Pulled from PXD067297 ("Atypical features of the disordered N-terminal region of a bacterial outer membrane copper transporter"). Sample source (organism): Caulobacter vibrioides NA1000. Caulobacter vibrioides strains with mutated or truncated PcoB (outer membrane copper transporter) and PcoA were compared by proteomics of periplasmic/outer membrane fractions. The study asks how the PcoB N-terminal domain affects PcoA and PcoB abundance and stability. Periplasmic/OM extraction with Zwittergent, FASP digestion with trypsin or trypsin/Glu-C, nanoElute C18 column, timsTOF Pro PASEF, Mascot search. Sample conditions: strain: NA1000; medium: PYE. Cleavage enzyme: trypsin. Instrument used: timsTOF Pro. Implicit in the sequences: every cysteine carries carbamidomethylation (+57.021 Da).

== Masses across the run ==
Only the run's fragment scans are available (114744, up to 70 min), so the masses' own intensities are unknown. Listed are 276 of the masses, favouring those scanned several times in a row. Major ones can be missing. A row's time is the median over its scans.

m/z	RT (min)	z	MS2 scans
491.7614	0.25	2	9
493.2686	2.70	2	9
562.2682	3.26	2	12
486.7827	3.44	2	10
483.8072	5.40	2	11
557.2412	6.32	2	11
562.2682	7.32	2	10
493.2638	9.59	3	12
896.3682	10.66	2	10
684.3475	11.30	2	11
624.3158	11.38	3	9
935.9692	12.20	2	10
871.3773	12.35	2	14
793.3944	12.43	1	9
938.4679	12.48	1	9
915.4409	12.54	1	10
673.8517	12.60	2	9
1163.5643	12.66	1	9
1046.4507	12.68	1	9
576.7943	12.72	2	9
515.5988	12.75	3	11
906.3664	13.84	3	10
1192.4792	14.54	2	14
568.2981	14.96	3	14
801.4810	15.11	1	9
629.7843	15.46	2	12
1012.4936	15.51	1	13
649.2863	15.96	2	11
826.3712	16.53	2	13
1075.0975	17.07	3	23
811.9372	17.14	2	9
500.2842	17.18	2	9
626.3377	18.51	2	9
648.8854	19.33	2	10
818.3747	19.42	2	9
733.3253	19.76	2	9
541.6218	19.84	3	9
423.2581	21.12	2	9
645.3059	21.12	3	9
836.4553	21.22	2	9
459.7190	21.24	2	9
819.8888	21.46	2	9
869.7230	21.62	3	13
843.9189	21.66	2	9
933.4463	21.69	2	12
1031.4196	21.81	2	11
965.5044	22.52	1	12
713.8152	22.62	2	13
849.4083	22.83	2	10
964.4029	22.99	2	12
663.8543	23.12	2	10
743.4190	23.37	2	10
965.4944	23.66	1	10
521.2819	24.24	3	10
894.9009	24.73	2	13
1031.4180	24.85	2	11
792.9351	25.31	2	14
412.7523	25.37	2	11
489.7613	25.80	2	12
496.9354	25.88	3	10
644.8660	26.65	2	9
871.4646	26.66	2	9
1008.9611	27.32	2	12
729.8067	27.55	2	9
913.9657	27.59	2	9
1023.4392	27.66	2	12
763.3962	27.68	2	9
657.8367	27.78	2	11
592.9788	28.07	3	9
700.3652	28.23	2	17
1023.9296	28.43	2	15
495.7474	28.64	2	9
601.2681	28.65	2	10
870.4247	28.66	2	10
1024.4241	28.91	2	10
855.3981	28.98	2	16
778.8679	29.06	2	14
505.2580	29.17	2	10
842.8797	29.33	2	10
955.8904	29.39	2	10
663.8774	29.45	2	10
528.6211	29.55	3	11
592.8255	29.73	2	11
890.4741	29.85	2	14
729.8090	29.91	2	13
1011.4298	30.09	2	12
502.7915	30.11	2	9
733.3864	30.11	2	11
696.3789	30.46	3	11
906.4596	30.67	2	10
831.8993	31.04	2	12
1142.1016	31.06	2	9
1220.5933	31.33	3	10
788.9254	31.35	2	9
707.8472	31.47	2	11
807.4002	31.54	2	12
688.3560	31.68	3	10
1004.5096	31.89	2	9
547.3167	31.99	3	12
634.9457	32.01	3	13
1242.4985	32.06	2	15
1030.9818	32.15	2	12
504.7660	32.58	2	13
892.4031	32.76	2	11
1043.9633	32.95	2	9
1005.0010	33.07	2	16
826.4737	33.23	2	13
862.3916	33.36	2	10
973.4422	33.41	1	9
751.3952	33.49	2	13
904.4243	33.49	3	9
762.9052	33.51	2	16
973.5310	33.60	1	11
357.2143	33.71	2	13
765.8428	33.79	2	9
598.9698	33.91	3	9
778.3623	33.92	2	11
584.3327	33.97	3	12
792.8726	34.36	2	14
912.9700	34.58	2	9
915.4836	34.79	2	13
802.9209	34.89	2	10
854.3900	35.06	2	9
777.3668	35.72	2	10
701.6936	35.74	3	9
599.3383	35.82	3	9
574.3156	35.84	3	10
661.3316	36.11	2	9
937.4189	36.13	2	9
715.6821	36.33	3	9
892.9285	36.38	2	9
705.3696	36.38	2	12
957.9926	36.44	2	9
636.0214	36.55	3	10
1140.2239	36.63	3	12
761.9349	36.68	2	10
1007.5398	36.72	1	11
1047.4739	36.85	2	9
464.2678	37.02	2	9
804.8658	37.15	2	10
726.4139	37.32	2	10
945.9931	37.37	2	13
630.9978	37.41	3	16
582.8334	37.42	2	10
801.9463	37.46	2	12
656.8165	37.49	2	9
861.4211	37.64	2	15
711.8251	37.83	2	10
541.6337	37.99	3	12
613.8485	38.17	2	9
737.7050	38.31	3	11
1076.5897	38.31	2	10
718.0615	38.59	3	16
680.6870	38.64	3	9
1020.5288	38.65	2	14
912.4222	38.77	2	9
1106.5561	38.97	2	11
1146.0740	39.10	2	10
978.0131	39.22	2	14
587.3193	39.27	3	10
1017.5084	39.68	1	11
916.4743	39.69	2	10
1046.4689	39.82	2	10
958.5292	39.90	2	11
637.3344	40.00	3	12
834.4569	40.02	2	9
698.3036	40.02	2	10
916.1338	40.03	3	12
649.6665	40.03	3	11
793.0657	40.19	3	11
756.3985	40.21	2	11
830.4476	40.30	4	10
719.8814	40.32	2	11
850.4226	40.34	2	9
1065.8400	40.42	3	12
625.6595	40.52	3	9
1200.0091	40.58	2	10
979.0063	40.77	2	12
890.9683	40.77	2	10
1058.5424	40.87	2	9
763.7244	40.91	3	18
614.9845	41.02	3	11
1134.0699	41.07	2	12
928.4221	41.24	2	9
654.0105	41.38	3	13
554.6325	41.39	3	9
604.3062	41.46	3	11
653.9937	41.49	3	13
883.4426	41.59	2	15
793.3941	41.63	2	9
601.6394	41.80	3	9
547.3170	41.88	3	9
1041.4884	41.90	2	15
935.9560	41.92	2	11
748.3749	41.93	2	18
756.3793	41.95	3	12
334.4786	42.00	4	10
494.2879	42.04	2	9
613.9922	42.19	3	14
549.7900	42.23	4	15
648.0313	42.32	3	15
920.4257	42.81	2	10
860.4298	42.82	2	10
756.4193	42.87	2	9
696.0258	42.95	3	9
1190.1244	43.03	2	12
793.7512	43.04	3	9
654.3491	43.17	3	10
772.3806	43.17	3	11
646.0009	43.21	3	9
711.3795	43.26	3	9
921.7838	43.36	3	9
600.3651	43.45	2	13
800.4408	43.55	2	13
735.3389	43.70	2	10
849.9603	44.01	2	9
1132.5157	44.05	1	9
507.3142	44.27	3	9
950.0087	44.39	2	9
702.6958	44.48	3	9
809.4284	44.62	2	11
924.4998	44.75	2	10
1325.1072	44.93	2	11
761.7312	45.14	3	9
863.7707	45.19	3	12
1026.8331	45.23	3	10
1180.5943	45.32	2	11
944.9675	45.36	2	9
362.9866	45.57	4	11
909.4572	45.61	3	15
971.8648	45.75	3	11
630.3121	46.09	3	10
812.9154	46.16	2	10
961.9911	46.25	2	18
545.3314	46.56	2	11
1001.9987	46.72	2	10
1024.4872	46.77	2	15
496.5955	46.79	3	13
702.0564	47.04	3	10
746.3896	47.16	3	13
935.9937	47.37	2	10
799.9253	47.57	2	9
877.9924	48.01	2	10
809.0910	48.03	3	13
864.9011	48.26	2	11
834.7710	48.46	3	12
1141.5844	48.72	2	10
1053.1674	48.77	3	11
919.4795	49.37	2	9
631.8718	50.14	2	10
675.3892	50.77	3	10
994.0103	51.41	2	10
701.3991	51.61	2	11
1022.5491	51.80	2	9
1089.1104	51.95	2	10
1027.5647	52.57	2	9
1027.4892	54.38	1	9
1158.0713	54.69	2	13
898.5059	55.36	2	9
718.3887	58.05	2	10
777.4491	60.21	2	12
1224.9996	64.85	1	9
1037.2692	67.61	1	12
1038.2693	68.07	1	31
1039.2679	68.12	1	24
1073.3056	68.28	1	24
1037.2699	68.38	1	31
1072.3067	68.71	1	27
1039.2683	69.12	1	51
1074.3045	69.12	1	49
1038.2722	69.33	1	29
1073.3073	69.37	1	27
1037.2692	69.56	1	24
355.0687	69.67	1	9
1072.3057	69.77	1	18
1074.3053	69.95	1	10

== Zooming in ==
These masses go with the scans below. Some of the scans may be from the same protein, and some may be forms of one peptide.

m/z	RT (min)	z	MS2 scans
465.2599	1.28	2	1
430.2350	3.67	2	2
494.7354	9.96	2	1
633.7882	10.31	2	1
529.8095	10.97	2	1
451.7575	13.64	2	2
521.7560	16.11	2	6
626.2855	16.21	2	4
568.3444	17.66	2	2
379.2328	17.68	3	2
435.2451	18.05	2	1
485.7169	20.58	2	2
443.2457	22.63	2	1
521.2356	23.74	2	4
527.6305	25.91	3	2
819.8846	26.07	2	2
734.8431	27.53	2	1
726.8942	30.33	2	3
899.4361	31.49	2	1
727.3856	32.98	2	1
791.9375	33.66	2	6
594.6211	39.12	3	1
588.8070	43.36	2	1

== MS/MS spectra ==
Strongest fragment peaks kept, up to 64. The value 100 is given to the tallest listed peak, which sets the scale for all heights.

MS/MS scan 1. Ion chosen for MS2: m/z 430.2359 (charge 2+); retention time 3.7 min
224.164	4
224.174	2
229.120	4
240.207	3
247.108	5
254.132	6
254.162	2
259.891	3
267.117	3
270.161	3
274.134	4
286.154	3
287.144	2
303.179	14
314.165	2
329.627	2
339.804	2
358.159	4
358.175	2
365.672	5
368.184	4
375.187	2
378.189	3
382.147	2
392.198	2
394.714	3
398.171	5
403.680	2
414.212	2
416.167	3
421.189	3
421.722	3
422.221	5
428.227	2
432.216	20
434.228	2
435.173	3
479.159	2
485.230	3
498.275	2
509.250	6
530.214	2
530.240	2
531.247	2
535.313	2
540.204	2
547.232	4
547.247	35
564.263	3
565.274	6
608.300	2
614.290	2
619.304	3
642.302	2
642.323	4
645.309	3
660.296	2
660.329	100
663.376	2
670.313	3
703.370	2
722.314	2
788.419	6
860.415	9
ID: AKLDEQR (prob. 99%)
From: M16 family peptidase (CCNA_02661, A0A0H3CB39)
Peak annotations:
303.179  y(2)
432.216  y(3)
547.247  y(4)
660.329  y(5)
788.419  y(6)
394.714  y(6)(2+)
286.154  y(2)-NH3
414.212  y(3)-H2O
530.214  y(4)-NH3
642.323  y(5)-H2O
421.722  prec-NH3(2+)
358.159  internal LDE

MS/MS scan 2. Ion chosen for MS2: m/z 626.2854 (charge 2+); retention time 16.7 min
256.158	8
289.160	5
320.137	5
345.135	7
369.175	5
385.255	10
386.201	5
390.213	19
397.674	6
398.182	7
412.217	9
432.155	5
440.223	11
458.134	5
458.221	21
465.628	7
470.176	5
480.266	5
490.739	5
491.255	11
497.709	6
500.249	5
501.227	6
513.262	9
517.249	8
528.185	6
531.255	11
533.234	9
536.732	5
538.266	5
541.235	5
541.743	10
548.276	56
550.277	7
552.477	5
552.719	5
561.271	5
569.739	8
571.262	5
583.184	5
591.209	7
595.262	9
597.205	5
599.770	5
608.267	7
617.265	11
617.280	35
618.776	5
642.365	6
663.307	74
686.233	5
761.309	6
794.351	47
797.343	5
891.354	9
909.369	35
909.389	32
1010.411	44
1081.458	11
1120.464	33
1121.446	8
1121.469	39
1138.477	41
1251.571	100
ID: LGATDMN(deam)GTTNR (prob. 99%)
From: M16 family peptidase (CCNA_02661, A0A0H3CB39)
Peak annotations:
289.160  y(2)
390.213  y(3)
491.255  y(4)
548.276  y(5)
663.307  y(6)
794.351  y(7)
397.674  y(7)(2+)
909.369  y(8)
1010.411  y(9)
1081.458  y(10)
541.235  y(10)(2+)
1138.477  y(11)
569.739  y(11)(2+)
458.221  b(5)
761.309  b(8)
531.255  y(5)-NH3
891.354  y(8)-H2O
1120.464  y(11)-H2O
1121.446  y(11)-NH3
571.262  b(6)-H2O
617.280  prec-H2O(2+)
1121.469  y(11)-H2O M+1

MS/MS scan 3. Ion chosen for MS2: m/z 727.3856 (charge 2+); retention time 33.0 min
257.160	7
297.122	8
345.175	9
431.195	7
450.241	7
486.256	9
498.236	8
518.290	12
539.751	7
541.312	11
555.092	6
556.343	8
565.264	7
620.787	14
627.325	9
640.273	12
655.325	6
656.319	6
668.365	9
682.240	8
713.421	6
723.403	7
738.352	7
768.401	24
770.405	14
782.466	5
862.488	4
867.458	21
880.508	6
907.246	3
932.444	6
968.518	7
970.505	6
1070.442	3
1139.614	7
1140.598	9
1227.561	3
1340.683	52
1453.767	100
ID: LSN(deam)GLTVIVHEDR (prob. 70%)
From: M16 family peptidase (CCNA_02661, A0A0H3CB39), if the peptide is right
Peak annotations:
655.325  y(5)
768.401  y(6)
867.458  y(7)
968.518  y(8)
541.312  y(9)(2+)
627.325  y(11)(2+)
1340.683  y(12)
486.256  b(5)
518.290  b(10)(2+)
668.365  b(7)-H2O
880.508  b(9)-H2O
1453.767  prec

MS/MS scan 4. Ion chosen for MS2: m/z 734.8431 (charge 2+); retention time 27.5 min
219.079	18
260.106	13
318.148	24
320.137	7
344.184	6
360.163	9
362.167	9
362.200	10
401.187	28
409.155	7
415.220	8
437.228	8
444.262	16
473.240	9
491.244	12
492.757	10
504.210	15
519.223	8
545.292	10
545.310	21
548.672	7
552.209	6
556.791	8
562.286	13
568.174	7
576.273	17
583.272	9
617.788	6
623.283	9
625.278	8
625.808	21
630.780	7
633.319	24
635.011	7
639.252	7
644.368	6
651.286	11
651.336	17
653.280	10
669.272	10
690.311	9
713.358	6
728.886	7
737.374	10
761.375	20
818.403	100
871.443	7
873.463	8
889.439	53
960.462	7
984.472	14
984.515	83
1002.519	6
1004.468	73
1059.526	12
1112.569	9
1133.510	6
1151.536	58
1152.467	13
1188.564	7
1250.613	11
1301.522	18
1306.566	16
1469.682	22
ID: SMVFDAGQAAETGGK (prob. 99%)
From: M16 family peptidase (CCNA_02661, A0A0H3CB39)
Peak annotations:
362.200  y(4)
491.244  y(5)
562.286  y(6)
633.319  y(7)
761.375  y(8)
818.403  y(9)
889.439  y(10)
1004.468  y(11)
1151.536  y(12)
576.273  y(12)(2+)
1250.613  y(13)
625.808  y(13)(2+)
219.079  b(2)
318.148  b(3)
651.286  b(6)
473.240  y(5)-H2O
401.187  y(9)-NH3(2+)
871.443  y(10)-H2O
1133.510  y(12)-H2O
623.283  a(6)

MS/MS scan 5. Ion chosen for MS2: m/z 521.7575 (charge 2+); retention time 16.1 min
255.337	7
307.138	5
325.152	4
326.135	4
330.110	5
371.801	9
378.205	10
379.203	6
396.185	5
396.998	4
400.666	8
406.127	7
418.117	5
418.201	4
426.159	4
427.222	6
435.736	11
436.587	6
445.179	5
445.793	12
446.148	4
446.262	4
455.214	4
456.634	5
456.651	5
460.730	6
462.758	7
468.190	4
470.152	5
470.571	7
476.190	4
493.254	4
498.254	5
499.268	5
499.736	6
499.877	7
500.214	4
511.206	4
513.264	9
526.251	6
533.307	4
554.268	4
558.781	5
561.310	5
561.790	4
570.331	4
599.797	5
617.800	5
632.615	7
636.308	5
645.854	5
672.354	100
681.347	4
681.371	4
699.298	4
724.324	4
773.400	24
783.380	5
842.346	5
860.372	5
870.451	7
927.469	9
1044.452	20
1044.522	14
ID: DGPTPEEVAK (prob. 99%)
From: M16 family peptidase (CCNA_02661, A0A0H3CB39)
Peak annotations:
446.262  y(4)
672.354  y(6)
773.400  y(7)
870.451  y(8)
435.736  y(8)(2+)
927.469  y(9)
378.205  y(7)-H2O(2+)
427.222  y(8)-NH3(2+)
455.214  internal PEEV
526.251  internal PEEVA

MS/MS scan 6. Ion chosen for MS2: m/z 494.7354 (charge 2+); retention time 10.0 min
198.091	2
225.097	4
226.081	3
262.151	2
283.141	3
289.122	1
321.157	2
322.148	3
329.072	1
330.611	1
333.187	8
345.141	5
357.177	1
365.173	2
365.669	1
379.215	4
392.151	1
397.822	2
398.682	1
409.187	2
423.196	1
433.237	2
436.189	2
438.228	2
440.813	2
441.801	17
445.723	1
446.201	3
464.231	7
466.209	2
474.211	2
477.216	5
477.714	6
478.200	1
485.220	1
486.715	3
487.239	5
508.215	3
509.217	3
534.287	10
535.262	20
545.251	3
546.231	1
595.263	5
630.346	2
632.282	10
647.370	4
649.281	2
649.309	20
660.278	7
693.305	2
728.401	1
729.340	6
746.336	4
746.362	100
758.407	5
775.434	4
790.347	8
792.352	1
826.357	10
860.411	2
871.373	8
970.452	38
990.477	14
ID: QNPNAMASR (prob. 99%)
From: M16 family peptidase (CCNA_02661, A0A0H3CB39)
Peak annotations:
262.151  y(2)
333.187  y(3)
464.231  y(4)
535.262  y(5)
649.309  y(6)
746.362  y(7)
860.411  y(8)
632.282  y(6)-NH3
729.340  y(7)-NH3
365.173  y(7)-NH3(2+)
225.097  b(2)-H2O
226.081  b(2)-NH3
322.148  b(3)-H2O
436.189  b(4)-H2O
508.215  b(5)-NH3
283.141  internal PNA
485.220  internal PNAMA

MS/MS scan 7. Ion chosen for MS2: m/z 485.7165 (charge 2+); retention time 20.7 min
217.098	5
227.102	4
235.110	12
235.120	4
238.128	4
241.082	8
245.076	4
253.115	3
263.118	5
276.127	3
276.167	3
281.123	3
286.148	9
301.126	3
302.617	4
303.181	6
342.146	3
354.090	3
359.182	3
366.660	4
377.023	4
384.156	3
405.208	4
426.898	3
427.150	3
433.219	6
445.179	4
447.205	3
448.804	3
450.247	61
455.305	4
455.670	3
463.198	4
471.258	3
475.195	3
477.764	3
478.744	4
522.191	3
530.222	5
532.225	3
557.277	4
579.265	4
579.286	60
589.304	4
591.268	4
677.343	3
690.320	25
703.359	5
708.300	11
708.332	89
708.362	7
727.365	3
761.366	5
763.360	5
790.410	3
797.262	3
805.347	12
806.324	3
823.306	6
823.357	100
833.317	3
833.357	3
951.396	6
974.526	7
ID: FDEEFQR (prob. 99%)
From: M16 family peptidase (CCNA_02661, A0A0H3CB39)
Peak annotations:
303.181  y(2)
450.247  y(3)
579.286  y(4)
708.332  y(5)
823.357  y(6)
286.148  y(2)-NH3
433.219  y(3)-NH3
690.320  y(5)-H2O
805.347  y(6)-H2O
806.324  y(6)-NH3
235.110  a(2)
245.076  internal DE

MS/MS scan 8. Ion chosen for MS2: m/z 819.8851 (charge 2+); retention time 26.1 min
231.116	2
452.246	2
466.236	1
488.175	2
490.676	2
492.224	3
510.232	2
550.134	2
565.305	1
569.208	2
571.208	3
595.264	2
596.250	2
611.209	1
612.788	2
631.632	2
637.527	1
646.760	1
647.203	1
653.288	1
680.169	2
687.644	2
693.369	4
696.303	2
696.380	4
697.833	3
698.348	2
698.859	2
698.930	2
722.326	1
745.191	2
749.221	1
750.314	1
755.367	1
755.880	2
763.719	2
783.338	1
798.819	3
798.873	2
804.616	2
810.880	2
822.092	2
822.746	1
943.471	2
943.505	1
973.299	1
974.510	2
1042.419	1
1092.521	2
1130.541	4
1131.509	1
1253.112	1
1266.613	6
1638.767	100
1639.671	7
ID: EDKHWSYGAGSFVR (prob. 90%)
From: M16 family peptidase (CCNA_02661, A0A0H3CB39)
Peak annotations:
565.305  y(5)
693.369  y(7)
943.471  y(9)
1266.613  y(11)
755.367  y(13)(2+)
510.232  b(4)
696.303  b(5)
783.338  b(6)
492.224  b(4)-H2O
810.880  prec-H2O(2+)
1638.767  prec

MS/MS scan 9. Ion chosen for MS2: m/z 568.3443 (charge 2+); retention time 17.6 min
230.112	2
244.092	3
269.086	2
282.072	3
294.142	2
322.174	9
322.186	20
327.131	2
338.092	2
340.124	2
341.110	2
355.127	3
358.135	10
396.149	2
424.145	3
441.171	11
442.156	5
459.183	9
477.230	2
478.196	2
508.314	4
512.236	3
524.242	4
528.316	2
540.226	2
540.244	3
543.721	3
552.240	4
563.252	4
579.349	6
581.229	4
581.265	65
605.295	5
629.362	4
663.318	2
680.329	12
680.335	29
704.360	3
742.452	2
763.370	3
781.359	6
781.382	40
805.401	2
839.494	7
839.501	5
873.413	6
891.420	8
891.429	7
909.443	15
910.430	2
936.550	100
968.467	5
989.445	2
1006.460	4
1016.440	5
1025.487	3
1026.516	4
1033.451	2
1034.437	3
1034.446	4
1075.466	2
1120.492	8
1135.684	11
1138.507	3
ID: AKPPITVAPNK (prob. 99%)
From: M16 family peptidase (CCNA_02661, A0A0H3CB39)
Peak annotations:
528.316  y(5)
629.362  y(6)
742.452  y(7)
839.501  y(8)
936.550  y(9)
1135.684  prec
508.314  internal PPITV
579.349  internal PPITVA

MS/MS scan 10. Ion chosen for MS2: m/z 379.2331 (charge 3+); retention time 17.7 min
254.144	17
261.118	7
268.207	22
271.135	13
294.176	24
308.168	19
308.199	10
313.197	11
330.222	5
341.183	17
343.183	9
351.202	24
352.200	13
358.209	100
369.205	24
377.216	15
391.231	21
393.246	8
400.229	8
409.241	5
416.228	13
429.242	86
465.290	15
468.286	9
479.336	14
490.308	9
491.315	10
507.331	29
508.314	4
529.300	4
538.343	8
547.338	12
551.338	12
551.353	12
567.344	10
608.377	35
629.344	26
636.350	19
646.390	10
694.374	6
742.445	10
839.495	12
ID: AKPPITVAPNK (prob. 99%)
From: M16 family peptidase (CCNA_02661, A0A0H3CB39)
Peak annotations:
358.209  y(3)
429.242  y(4)
742.445  y(7)
839.495  y(8)
507.331  b(5)
608.377  b(6)
341.183  y(3)-NH3
377.216  b(4)-NH3
490.308  b(5)-NH3
479.336  a(5)
308.199  internal PPI
409.241  internal PPIT
508.314  internal PPITV

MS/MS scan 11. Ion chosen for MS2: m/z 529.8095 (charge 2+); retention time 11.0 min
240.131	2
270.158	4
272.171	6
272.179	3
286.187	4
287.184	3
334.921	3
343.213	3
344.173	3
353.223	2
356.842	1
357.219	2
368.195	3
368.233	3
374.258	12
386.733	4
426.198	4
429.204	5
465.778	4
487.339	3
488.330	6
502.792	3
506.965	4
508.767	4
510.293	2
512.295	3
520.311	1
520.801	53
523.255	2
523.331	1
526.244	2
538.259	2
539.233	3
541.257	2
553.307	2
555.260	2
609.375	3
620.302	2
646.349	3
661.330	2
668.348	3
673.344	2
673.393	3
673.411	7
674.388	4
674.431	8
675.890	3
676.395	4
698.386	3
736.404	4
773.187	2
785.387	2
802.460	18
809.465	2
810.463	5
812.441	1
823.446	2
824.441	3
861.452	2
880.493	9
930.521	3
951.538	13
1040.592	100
ID: QKEWIAKR (prob. 99%)
From: M16 family peptidase (CCNA_02661, A0A0H3CB39)
Peak annotations:
374.258  y(3)
487.339  y(4)
673.411  y(5)
802.460  y(6)
465.778  y(7)(2+)
286.187  y(2)-NH3
357.219  y(3)-NH3
240.131  b(2)-NH3
368.195  b(3)-H2O
555.260  b(4)-NH3
668.348  b(5)-NH3
520.801  prec-H2O(2+)

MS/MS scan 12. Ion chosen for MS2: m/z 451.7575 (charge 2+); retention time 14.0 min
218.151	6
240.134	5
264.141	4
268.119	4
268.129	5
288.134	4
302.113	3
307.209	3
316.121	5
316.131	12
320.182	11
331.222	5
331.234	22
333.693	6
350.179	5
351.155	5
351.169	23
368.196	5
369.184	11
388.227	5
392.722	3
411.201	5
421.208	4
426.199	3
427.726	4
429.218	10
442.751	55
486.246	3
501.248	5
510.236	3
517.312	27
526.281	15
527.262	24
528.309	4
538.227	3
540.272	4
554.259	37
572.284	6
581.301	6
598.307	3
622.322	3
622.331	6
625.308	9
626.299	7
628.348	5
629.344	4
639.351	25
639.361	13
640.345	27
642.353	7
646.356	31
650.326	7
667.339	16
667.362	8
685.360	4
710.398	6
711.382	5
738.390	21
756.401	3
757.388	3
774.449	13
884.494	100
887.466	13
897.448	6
Relative to scan 11, this peptide measures about 156.10 Da lighter. Shifted by that mass: that scan's y(3) to 218.151 (y(2) here), y(4) to 331.234 (y(3) here), y(5) to 517.312 (y(4) here), y(6) to 646.356 (y(5) here).
ID: QKEWIAK (prob. 99%)
From: M16 family peptidase (CCNA_02661, A0A0H3CB39)
Peak annotations:
218.151  y(2)
331.234  y(3)
517.312  y(4)
646.356  y(5)
774.449  y(6)
572.284  b(4)
685.360  b(5)
756.401  b(6)
628.348  y(5)-H2O
240.134  b(2)-NH3
368.196  b(3)-H2O
667.362  b(5)-H2O
738.390  b(6)-H2O
442.751  prec-H2O(2+)

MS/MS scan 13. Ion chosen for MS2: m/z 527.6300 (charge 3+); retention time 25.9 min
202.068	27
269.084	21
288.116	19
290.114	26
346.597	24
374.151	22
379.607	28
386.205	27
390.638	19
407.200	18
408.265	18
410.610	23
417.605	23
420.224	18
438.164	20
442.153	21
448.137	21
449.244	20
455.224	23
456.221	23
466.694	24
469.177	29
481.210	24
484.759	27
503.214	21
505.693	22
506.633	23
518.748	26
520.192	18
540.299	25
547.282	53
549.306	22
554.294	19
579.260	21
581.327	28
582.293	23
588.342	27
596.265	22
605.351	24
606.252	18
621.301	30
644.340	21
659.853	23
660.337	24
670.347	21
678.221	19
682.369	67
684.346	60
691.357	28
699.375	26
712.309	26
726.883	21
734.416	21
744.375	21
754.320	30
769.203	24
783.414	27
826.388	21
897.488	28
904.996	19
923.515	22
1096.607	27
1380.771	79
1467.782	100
ID: LSNGLTVIVHEDRK (prob. 99%)
From: M16 family peptidase (CCNA_02661, A0A0H3CB39)
Peak annotations:
547.282  y(4)
684.346  y(5)
783.414  y(6)
1096.607  y(9)
605.351  y(10)(2+)
1380.771  y(12)
1467.782  y(13)
540.299  y(9)-NH3(2+)
682.369  y(12)-NH3(2+)
386.205  internal NGLT

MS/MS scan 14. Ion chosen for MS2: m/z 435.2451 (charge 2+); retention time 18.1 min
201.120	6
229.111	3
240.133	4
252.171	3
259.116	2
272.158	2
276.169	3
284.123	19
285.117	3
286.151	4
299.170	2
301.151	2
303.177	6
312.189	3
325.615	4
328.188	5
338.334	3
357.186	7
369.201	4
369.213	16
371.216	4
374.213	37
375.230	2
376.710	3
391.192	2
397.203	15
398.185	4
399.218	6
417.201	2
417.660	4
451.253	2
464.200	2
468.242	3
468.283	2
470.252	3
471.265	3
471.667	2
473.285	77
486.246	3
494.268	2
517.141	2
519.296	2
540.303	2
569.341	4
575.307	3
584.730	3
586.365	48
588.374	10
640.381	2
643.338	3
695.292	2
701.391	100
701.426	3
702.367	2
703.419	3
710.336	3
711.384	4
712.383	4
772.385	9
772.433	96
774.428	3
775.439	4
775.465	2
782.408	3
ID: PADLVAAGR (prob. 99%)
From: M16 family peptidase (CCNA_02661, A0A0H3CB39)
Peak annotations:
303.177  y(3)
374.213  y(4)
473.285  y(5)
586.365  y(6)
701.391  y(7)
772.433  y(8)
284.123  b(3)
397.203  b(4)
286.151  y(3)-NH3
357.186  y(4)-NH3
569.341  y(6)-NH3
369.213  a(4)
299.170  internal VAAG
328.188  internal DLV

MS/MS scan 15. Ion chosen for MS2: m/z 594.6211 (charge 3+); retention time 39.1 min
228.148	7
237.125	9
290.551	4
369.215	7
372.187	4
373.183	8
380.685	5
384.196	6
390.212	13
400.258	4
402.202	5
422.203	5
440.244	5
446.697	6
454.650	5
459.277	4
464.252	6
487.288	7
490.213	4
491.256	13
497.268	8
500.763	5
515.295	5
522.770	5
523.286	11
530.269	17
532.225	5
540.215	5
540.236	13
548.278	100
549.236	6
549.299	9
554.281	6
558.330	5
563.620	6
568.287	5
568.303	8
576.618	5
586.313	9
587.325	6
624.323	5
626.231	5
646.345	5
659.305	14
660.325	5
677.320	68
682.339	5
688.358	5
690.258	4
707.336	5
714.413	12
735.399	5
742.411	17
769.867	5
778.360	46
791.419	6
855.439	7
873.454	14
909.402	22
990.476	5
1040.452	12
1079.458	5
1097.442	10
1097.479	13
ID: AGVSSLAVGMMTEGTTNR (prob. 99%)
From: M16 family peptidase (CCNA_02661, A0A0H3CB39)
Peak annotations:
390.212  y(3)
491.256  y(4)
548.278  y(5)
677.320  y(6)
778.360  y(7)
909.402  y(8)
1040.452  y(9)
1097.479  y(10)
549.236  y(10)(2+)
402.202  b(5)
586.313  b(7)
742.411  b(9)
873.454  b(10)
373.183  y(3)-NH3
237.125  y(4)-H2O(2+)
530.269  y(5)-H2O
659.305  y(6)-H2O
380.685  y(7)-H2O(2+)
446.697  y(8)-NH3(2+)
1079.458  y(10)-H2O
540.236  y(10)-H2O(2+)
497.268  b(6)-H2O
568.303  b(7)-H2O
855.439  b(10)-H2O
714.413  a(9)

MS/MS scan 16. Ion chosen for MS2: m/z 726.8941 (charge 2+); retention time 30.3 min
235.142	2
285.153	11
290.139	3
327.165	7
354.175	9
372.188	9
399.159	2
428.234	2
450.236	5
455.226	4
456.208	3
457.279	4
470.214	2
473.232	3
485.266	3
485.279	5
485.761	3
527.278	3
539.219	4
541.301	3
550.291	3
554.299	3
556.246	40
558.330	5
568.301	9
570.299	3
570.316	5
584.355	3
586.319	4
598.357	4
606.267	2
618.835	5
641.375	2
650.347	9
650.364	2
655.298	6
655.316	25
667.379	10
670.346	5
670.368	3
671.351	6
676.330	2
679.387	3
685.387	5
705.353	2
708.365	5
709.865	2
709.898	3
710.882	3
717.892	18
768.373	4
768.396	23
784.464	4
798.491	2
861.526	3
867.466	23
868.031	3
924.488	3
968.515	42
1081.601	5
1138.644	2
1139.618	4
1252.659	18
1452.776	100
Against scan 13, this peptide measures about 128.09 Da lighter. Moved by the same mass, divided by the ion's charge: scan 13's y(5) to 556.246 (y(4) here), y(6) to 655.316 (y(5) here), y(9) to 968.515 (y(8) here), y(10)(2+) to 541.301 (y(9)(2+) here), y(12) to 1252.659 (y(11) here).
ID: LSNGLTVIVHEDR (prob. 99%)
From: M16 family peptidase (CCNA_02661, A0A0H3CB39)
Peak annotations:
556.246  y(4)
655.316  y(5)
768.396  y(6)
867.466  y(7)
968.515  y(8)
1081.601  y(9)
541.301  y(9)(2+)
1252.659  y(11)
670.346  y(12)(2+)
372.188  b(4)
485.266  b(5)
586.319  b(6)
685.387  b(7)
539.219  y(4)-NH3
354.175  b(4)-H2O
568.301  b(6)-H2O
667.379  b(7)-H2O
457.279  a(5)
717.892  prec-H2O(2+)
1452.776  prec
285.153  internal NGL

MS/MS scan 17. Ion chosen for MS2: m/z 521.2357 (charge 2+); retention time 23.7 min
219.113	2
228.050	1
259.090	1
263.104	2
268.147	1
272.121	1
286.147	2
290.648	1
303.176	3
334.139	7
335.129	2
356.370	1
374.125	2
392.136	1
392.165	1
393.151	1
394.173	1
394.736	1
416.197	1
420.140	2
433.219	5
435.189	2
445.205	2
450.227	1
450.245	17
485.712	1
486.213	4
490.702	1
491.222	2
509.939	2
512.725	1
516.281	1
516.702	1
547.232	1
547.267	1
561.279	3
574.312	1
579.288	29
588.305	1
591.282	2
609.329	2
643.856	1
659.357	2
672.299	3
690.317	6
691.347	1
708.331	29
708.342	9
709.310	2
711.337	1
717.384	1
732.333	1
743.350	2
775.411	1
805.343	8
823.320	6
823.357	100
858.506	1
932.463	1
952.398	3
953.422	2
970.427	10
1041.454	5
Against scan 7, this peptide measures about 71.04 Da heavier. Recurring here: scan 7's y(2), y(3), y(4), y(5) and y(6).
ID: AFDEEFQR (prob. 99%)
From: M16 family peptidase (CCNA_02661, A0A0H3CB39)
Peak annotations:
303.176  y(2)
450.245  y(3)
579.288  y(4)
708.331  y(5)
823.357  y(6)
970.427  y(7)
485.712  y(7)(2+)
219.113  b(2)
334.139  b(3)
286.147  y(2)-NH3
433.219  y(3)-NH3
561.279  y(4)-H2O
690.317  y(5)-H2O
805.343  y(6)-H2O
512.725  prec-NH3(2+)
259.090  internal EE
263.104  internal FD

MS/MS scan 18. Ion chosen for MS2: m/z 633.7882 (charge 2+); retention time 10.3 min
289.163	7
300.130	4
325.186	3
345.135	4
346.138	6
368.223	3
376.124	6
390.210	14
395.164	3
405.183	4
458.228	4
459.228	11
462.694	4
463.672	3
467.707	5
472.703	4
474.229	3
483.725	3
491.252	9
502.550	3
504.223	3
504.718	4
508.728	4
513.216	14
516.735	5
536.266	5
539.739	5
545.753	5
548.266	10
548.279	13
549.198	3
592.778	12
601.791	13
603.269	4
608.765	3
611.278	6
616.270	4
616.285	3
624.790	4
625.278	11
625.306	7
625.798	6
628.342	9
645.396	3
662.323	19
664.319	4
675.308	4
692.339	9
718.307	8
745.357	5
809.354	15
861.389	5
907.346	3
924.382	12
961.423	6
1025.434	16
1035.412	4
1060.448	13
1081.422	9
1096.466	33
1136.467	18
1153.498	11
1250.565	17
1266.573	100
Compared with scan 2, this peptide measures about 15.01 Da heavier. The peaks in common include that scan's b(5), y(2), y(3), y(4) and y(5). Shifted by that mass, divided by the ion's charge: scan 2's y(7) to 809.354, y(7)(2+) to 405.183, y(8) to 924.382, y(9) to 1025.434, y(10) to 1096.466.
ID: LGATDM(ox)NGTTNR (prob. 99%)
From: M16 family peptidase (CCNA_02661, A0A0H3CB39)
Peak annotations:
289.163  y(2)
390.210  y(3)
491.252  y(4)
548.279  y(5)
662.323  y(6)
809.354  y(7)
405.183  y(7)(2+)
924.382  y(8)
462.694  y(8)(2+)
1025.434  y(9)
513.216  y(9)(2+)
1096.466  y(10)
1153.498  y(11)
458.228  b(5)
474.229  y(4)-NH3
745.357  y(7)-CH4SO
907.346  y(8)-NH3
504.223  y(9)-H2O(2+)
539.739  y(10)-H2O(2+)
1136.467  y(11)-NH3
325.186  b(4)-H2O
601.791  prec-CH4SO(2+)
624.790  prec-H2O(2+)
625.278  prec-NH3(2+)
1266.573  prec

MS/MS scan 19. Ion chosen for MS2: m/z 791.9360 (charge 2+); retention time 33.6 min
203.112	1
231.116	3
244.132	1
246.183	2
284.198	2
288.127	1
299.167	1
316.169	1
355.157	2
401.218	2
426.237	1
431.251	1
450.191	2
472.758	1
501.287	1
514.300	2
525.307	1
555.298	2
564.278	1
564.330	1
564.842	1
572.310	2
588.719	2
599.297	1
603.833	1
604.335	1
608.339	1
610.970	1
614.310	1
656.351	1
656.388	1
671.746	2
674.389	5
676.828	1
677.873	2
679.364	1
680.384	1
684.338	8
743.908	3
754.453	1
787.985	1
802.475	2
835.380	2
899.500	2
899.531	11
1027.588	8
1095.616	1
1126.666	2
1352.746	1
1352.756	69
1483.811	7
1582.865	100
ID: VMPEVGAPKPPSFVK (prob. 99%)
From: M16 family peptidase (CCNA_02661, A0A0H3CB39)
Peak annotations:
246.183  y(2)
674.389  y(6)
802.475  y(7)
899.531  y(8)
1027.588  y(10)
514.300  y(10)(2+)
1126.666  y(11)
1352.756  y(13)
1483.811  y(14)
231.116  b(2)
684.338  b(7)
656.388  y(6)-H2O
1582.865  prec

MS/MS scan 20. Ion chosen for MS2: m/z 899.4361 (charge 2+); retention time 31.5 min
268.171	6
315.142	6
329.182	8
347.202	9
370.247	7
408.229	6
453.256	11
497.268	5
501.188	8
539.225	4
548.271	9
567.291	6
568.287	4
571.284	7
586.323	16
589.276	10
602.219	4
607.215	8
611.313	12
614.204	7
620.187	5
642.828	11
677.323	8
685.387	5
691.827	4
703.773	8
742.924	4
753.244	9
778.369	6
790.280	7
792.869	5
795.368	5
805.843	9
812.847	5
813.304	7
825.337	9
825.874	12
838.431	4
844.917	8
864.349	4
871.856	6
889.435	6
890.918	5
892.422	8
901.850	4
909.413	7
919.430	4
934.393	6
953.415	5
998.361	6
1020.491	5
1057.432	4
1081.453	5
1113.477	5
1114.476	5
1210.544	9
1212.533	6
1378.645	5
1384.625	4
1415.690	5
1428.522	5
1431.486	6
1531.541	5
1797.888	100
Against scan 15, this peptide measures about 16.02 Da heavier. Shared peaks include that scan's b(7), y(5), y(6), y(7) and y(8). Shifted by that mass: that scan's y(10) to 1113.477.
ID: AGVSSLAVGM(ox)MTEGTTNR (prob. 90%)
From: M16 family peptidase (CCNA_02661, A0A0H3CB39)
Peak annotations:
548.271  y(5)
677.323  y(6)
778.369  y(7)
909.413  y(8)
1113.477  y(10)
1212.533  y(11)
586.323  b(7)
685.387  b(8)
889.435  b(10)
1020.491  b(11)
1378.645  y(13)-H2O
497.268  b(6)-H2O
890.918  prec-NH3(2+)
1114.476  y(10) M+1

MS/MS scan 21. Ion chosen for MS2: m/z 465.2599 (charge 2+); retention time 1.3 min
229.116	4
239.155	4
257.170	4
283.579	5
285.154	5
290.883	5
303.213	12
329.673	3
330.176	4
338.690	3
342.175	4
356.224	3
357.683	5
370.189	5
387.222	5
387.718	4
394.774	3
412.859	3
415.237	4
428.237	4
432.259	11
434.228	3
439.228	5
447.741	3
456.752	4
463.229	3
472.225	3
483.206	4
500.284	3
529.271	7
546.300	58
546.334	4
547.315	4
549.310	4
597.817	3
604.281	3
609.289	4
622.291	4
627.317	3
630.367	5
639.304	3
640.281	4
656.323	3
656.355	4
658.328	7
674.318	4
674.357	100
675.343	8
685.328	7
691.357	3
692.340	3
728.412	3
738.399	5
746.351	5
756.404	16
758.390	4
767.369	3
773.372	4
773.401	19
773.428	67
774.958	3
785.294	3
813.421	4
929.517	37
ID: GVVQNEKR (prob. 99%)
From: M16 family peptidase (CCNA_02661, A0A0H3CB39)
Peak annotations:
303.213  y(2)
432.259  y(3)
546.300  y(4)
674.357  y(5)
773.428  y(6)
387.222  y(6)(2+)
627.317  b(6)
415.237  y(3)-NH3
529.271  y(4)-NH3
656.355  y(5)-H2O
756.404  y(6)-NH3
428.237  y(7)-NH3(2+)
609.289  b(6)-H2O
456.752  prec-NH3(2+)
929.517  prec
342.175  internal VQN

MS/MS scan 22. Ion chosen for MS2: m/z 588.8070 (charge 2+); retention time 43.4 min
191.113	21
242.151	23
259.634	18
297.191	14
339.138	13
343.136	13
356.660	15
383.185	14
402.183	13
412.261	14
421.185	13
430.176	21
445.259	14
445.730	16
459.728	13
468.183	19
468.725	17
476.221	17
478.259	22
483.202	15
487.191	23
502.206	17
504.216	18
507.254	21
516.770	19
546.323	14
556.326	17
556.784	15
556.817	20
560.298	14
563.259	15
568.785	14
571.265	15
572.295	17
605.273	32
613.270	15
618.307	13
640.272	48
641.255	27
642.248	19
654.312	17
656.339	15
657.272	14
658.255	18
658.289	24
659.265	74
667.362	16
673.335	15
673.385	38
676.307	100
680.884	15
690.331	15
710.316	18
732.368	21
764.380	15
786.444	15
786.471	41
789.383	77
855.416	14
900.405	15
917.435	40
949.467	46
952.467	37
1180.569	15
ID: M(ox)GWLLNAIDK (prob. 90%)
From: M16 family peptidase (CCNA_02661, A0A0H3CB39)
Peak annotations:
560.298  y(5)
673.385  y(6)
786.471  y(7)
478.259  y(8)-NH3(2+)

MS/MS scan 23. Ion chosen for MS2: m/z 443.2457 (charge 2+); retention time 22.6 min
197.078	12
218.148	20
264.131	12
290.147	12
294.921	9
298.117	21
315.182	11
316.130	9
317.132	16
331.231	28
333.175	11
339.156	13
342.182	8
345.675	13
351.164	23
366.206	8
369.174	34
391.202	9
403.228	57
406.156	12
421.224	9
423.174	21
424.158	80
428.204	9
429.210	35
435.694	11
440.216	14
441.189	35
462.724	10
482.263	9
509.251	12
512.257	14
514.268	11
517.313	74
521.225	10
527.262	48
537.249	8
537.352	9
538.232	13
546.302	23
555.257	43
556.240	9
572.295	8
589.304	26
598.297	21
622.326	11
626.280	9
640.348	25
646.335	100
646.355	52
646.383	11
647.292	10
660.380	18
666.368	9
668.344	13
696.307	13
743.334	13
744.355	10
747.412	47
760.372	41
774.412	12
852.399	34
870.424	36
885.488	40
Against scan 12, the neutral mass is about 17.02 Da lighter. The peaks in common include that scan's y(2), y(3), y(4) and y(5). Moved by the same mass: that scan's b(4) to 555.257, b(5) to 668.344.
ID: (pyro)-QKEWIAK (prob. 95%)
From: M16 family peptidase (CCNA_02661, A0A0H3CB39)
Peak annotations:
218.148  y(2)
331.231  y(3)
517.313  y(4)
646.355  y(5)
369.174  b(3)
555.257  b(4)
668.344  b(5)
351.164  b(3)-H2O
537.249  b(4)-H2O
538.232  b(4)-NH3
527.262  a(4)
640.348  a(5)
429.210  internal EWI

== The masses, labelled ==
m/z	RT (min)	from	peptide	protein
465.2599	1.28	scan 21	GVVQNEKR	M16 family peptidase (A0A0H3CB39)
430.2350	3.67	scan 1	AKLDEQR	M16 family peptidase (A0A0H3CB39)
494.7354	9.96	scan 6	QNPNAMASR	M16 family peptidase (A0A0H3CB39)
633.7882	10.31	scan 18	LGATDM(ox)NGTTNR	M16 family peptidase (A0A0H3CB39)
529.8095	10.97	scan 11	QKEWIAKR	M16 family peptidase (A0A0H3CB39)
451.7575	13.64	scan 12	QKEWIAK	M16 family peptidase (A0A0H3CB39)
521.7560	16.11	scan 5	DGPTPEEVAK	M16 family peptidase (A0A0H3CB39)
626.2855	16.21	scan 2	LGATDMN(deam)GTTNR	M16 family peptidase (A0A0H3CB39)
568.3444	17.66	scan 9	AKPPITVAPNK	M16 family peptidase (A0A0H3CB39)
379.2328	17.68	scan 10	AKPPITVAPNK	M16 family peptidase (A0A0H3CB39)
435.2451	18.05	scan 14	PADLVAAGR	M16 family peptidase (A0A0H3CB39)
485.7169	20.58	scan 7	FDEEFQR	M16 family peptidase (A0A0H3CB39)
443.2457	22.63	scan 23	(pyro)-QKEWIAK	M16 family peptidase (A0A0H3CB39)
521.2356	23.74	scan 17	AFDEEFQR	M16 family peptidase (A0A0H3CB39)
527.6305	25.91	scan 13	LSNGLTVIVHEDRK	M16 family peptidase (A0A0H3CB39)
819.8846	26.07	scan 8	EDKHWSYGAGSFVR	M16 family peptidase (A0A0H3CB39)
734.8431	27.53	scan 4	SMVFDAGQAAETGGK	M16 family peptidase (A0A0H3CB39)
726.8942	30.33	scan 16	LSNGLTVIVHEDR	M16 family peptidase (A0A0H3CB39)
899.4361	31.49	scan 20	AGVSSLAVGM(ox)MTEGTTNR	M16 family peptidase (A0A0H3CB39)
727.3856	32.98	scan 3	LSN(deam)GLTVIVHEDR (uncertain)	M16 family peptidase (A0A0H3CB39), if the peptide is right
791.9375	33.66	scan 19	VMPEVGAPKPPSFVK	M16 family peptidase (A0A0H3CB39)
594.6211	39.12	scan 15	AGVSSLAVGMMTEGTTNR	M16 family peptidase (A0A0H3CB39)
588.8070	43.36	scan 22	M(ox)GWLLNAIDK	M16 family peptidase (A0A0H3CB39)

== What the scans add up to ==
- Scans 1, 2, 4, 5, 6, 7, 8, 9, 10, 11, 12, 13, 14, 15, 16, 17, 18, 19, 20, 21, 22 and 23: 18 peptides of M16 family peptidase (CCNA_02661, A0A0H3CB39). These scans cover residues 66-79, 129-140, 165-189, 279-286, 380-387, 391-400, 451-459, 488-502, 528-560, 633-641, 715-725 and 779-792 of its 935 residues. Scan 3 may belong here too.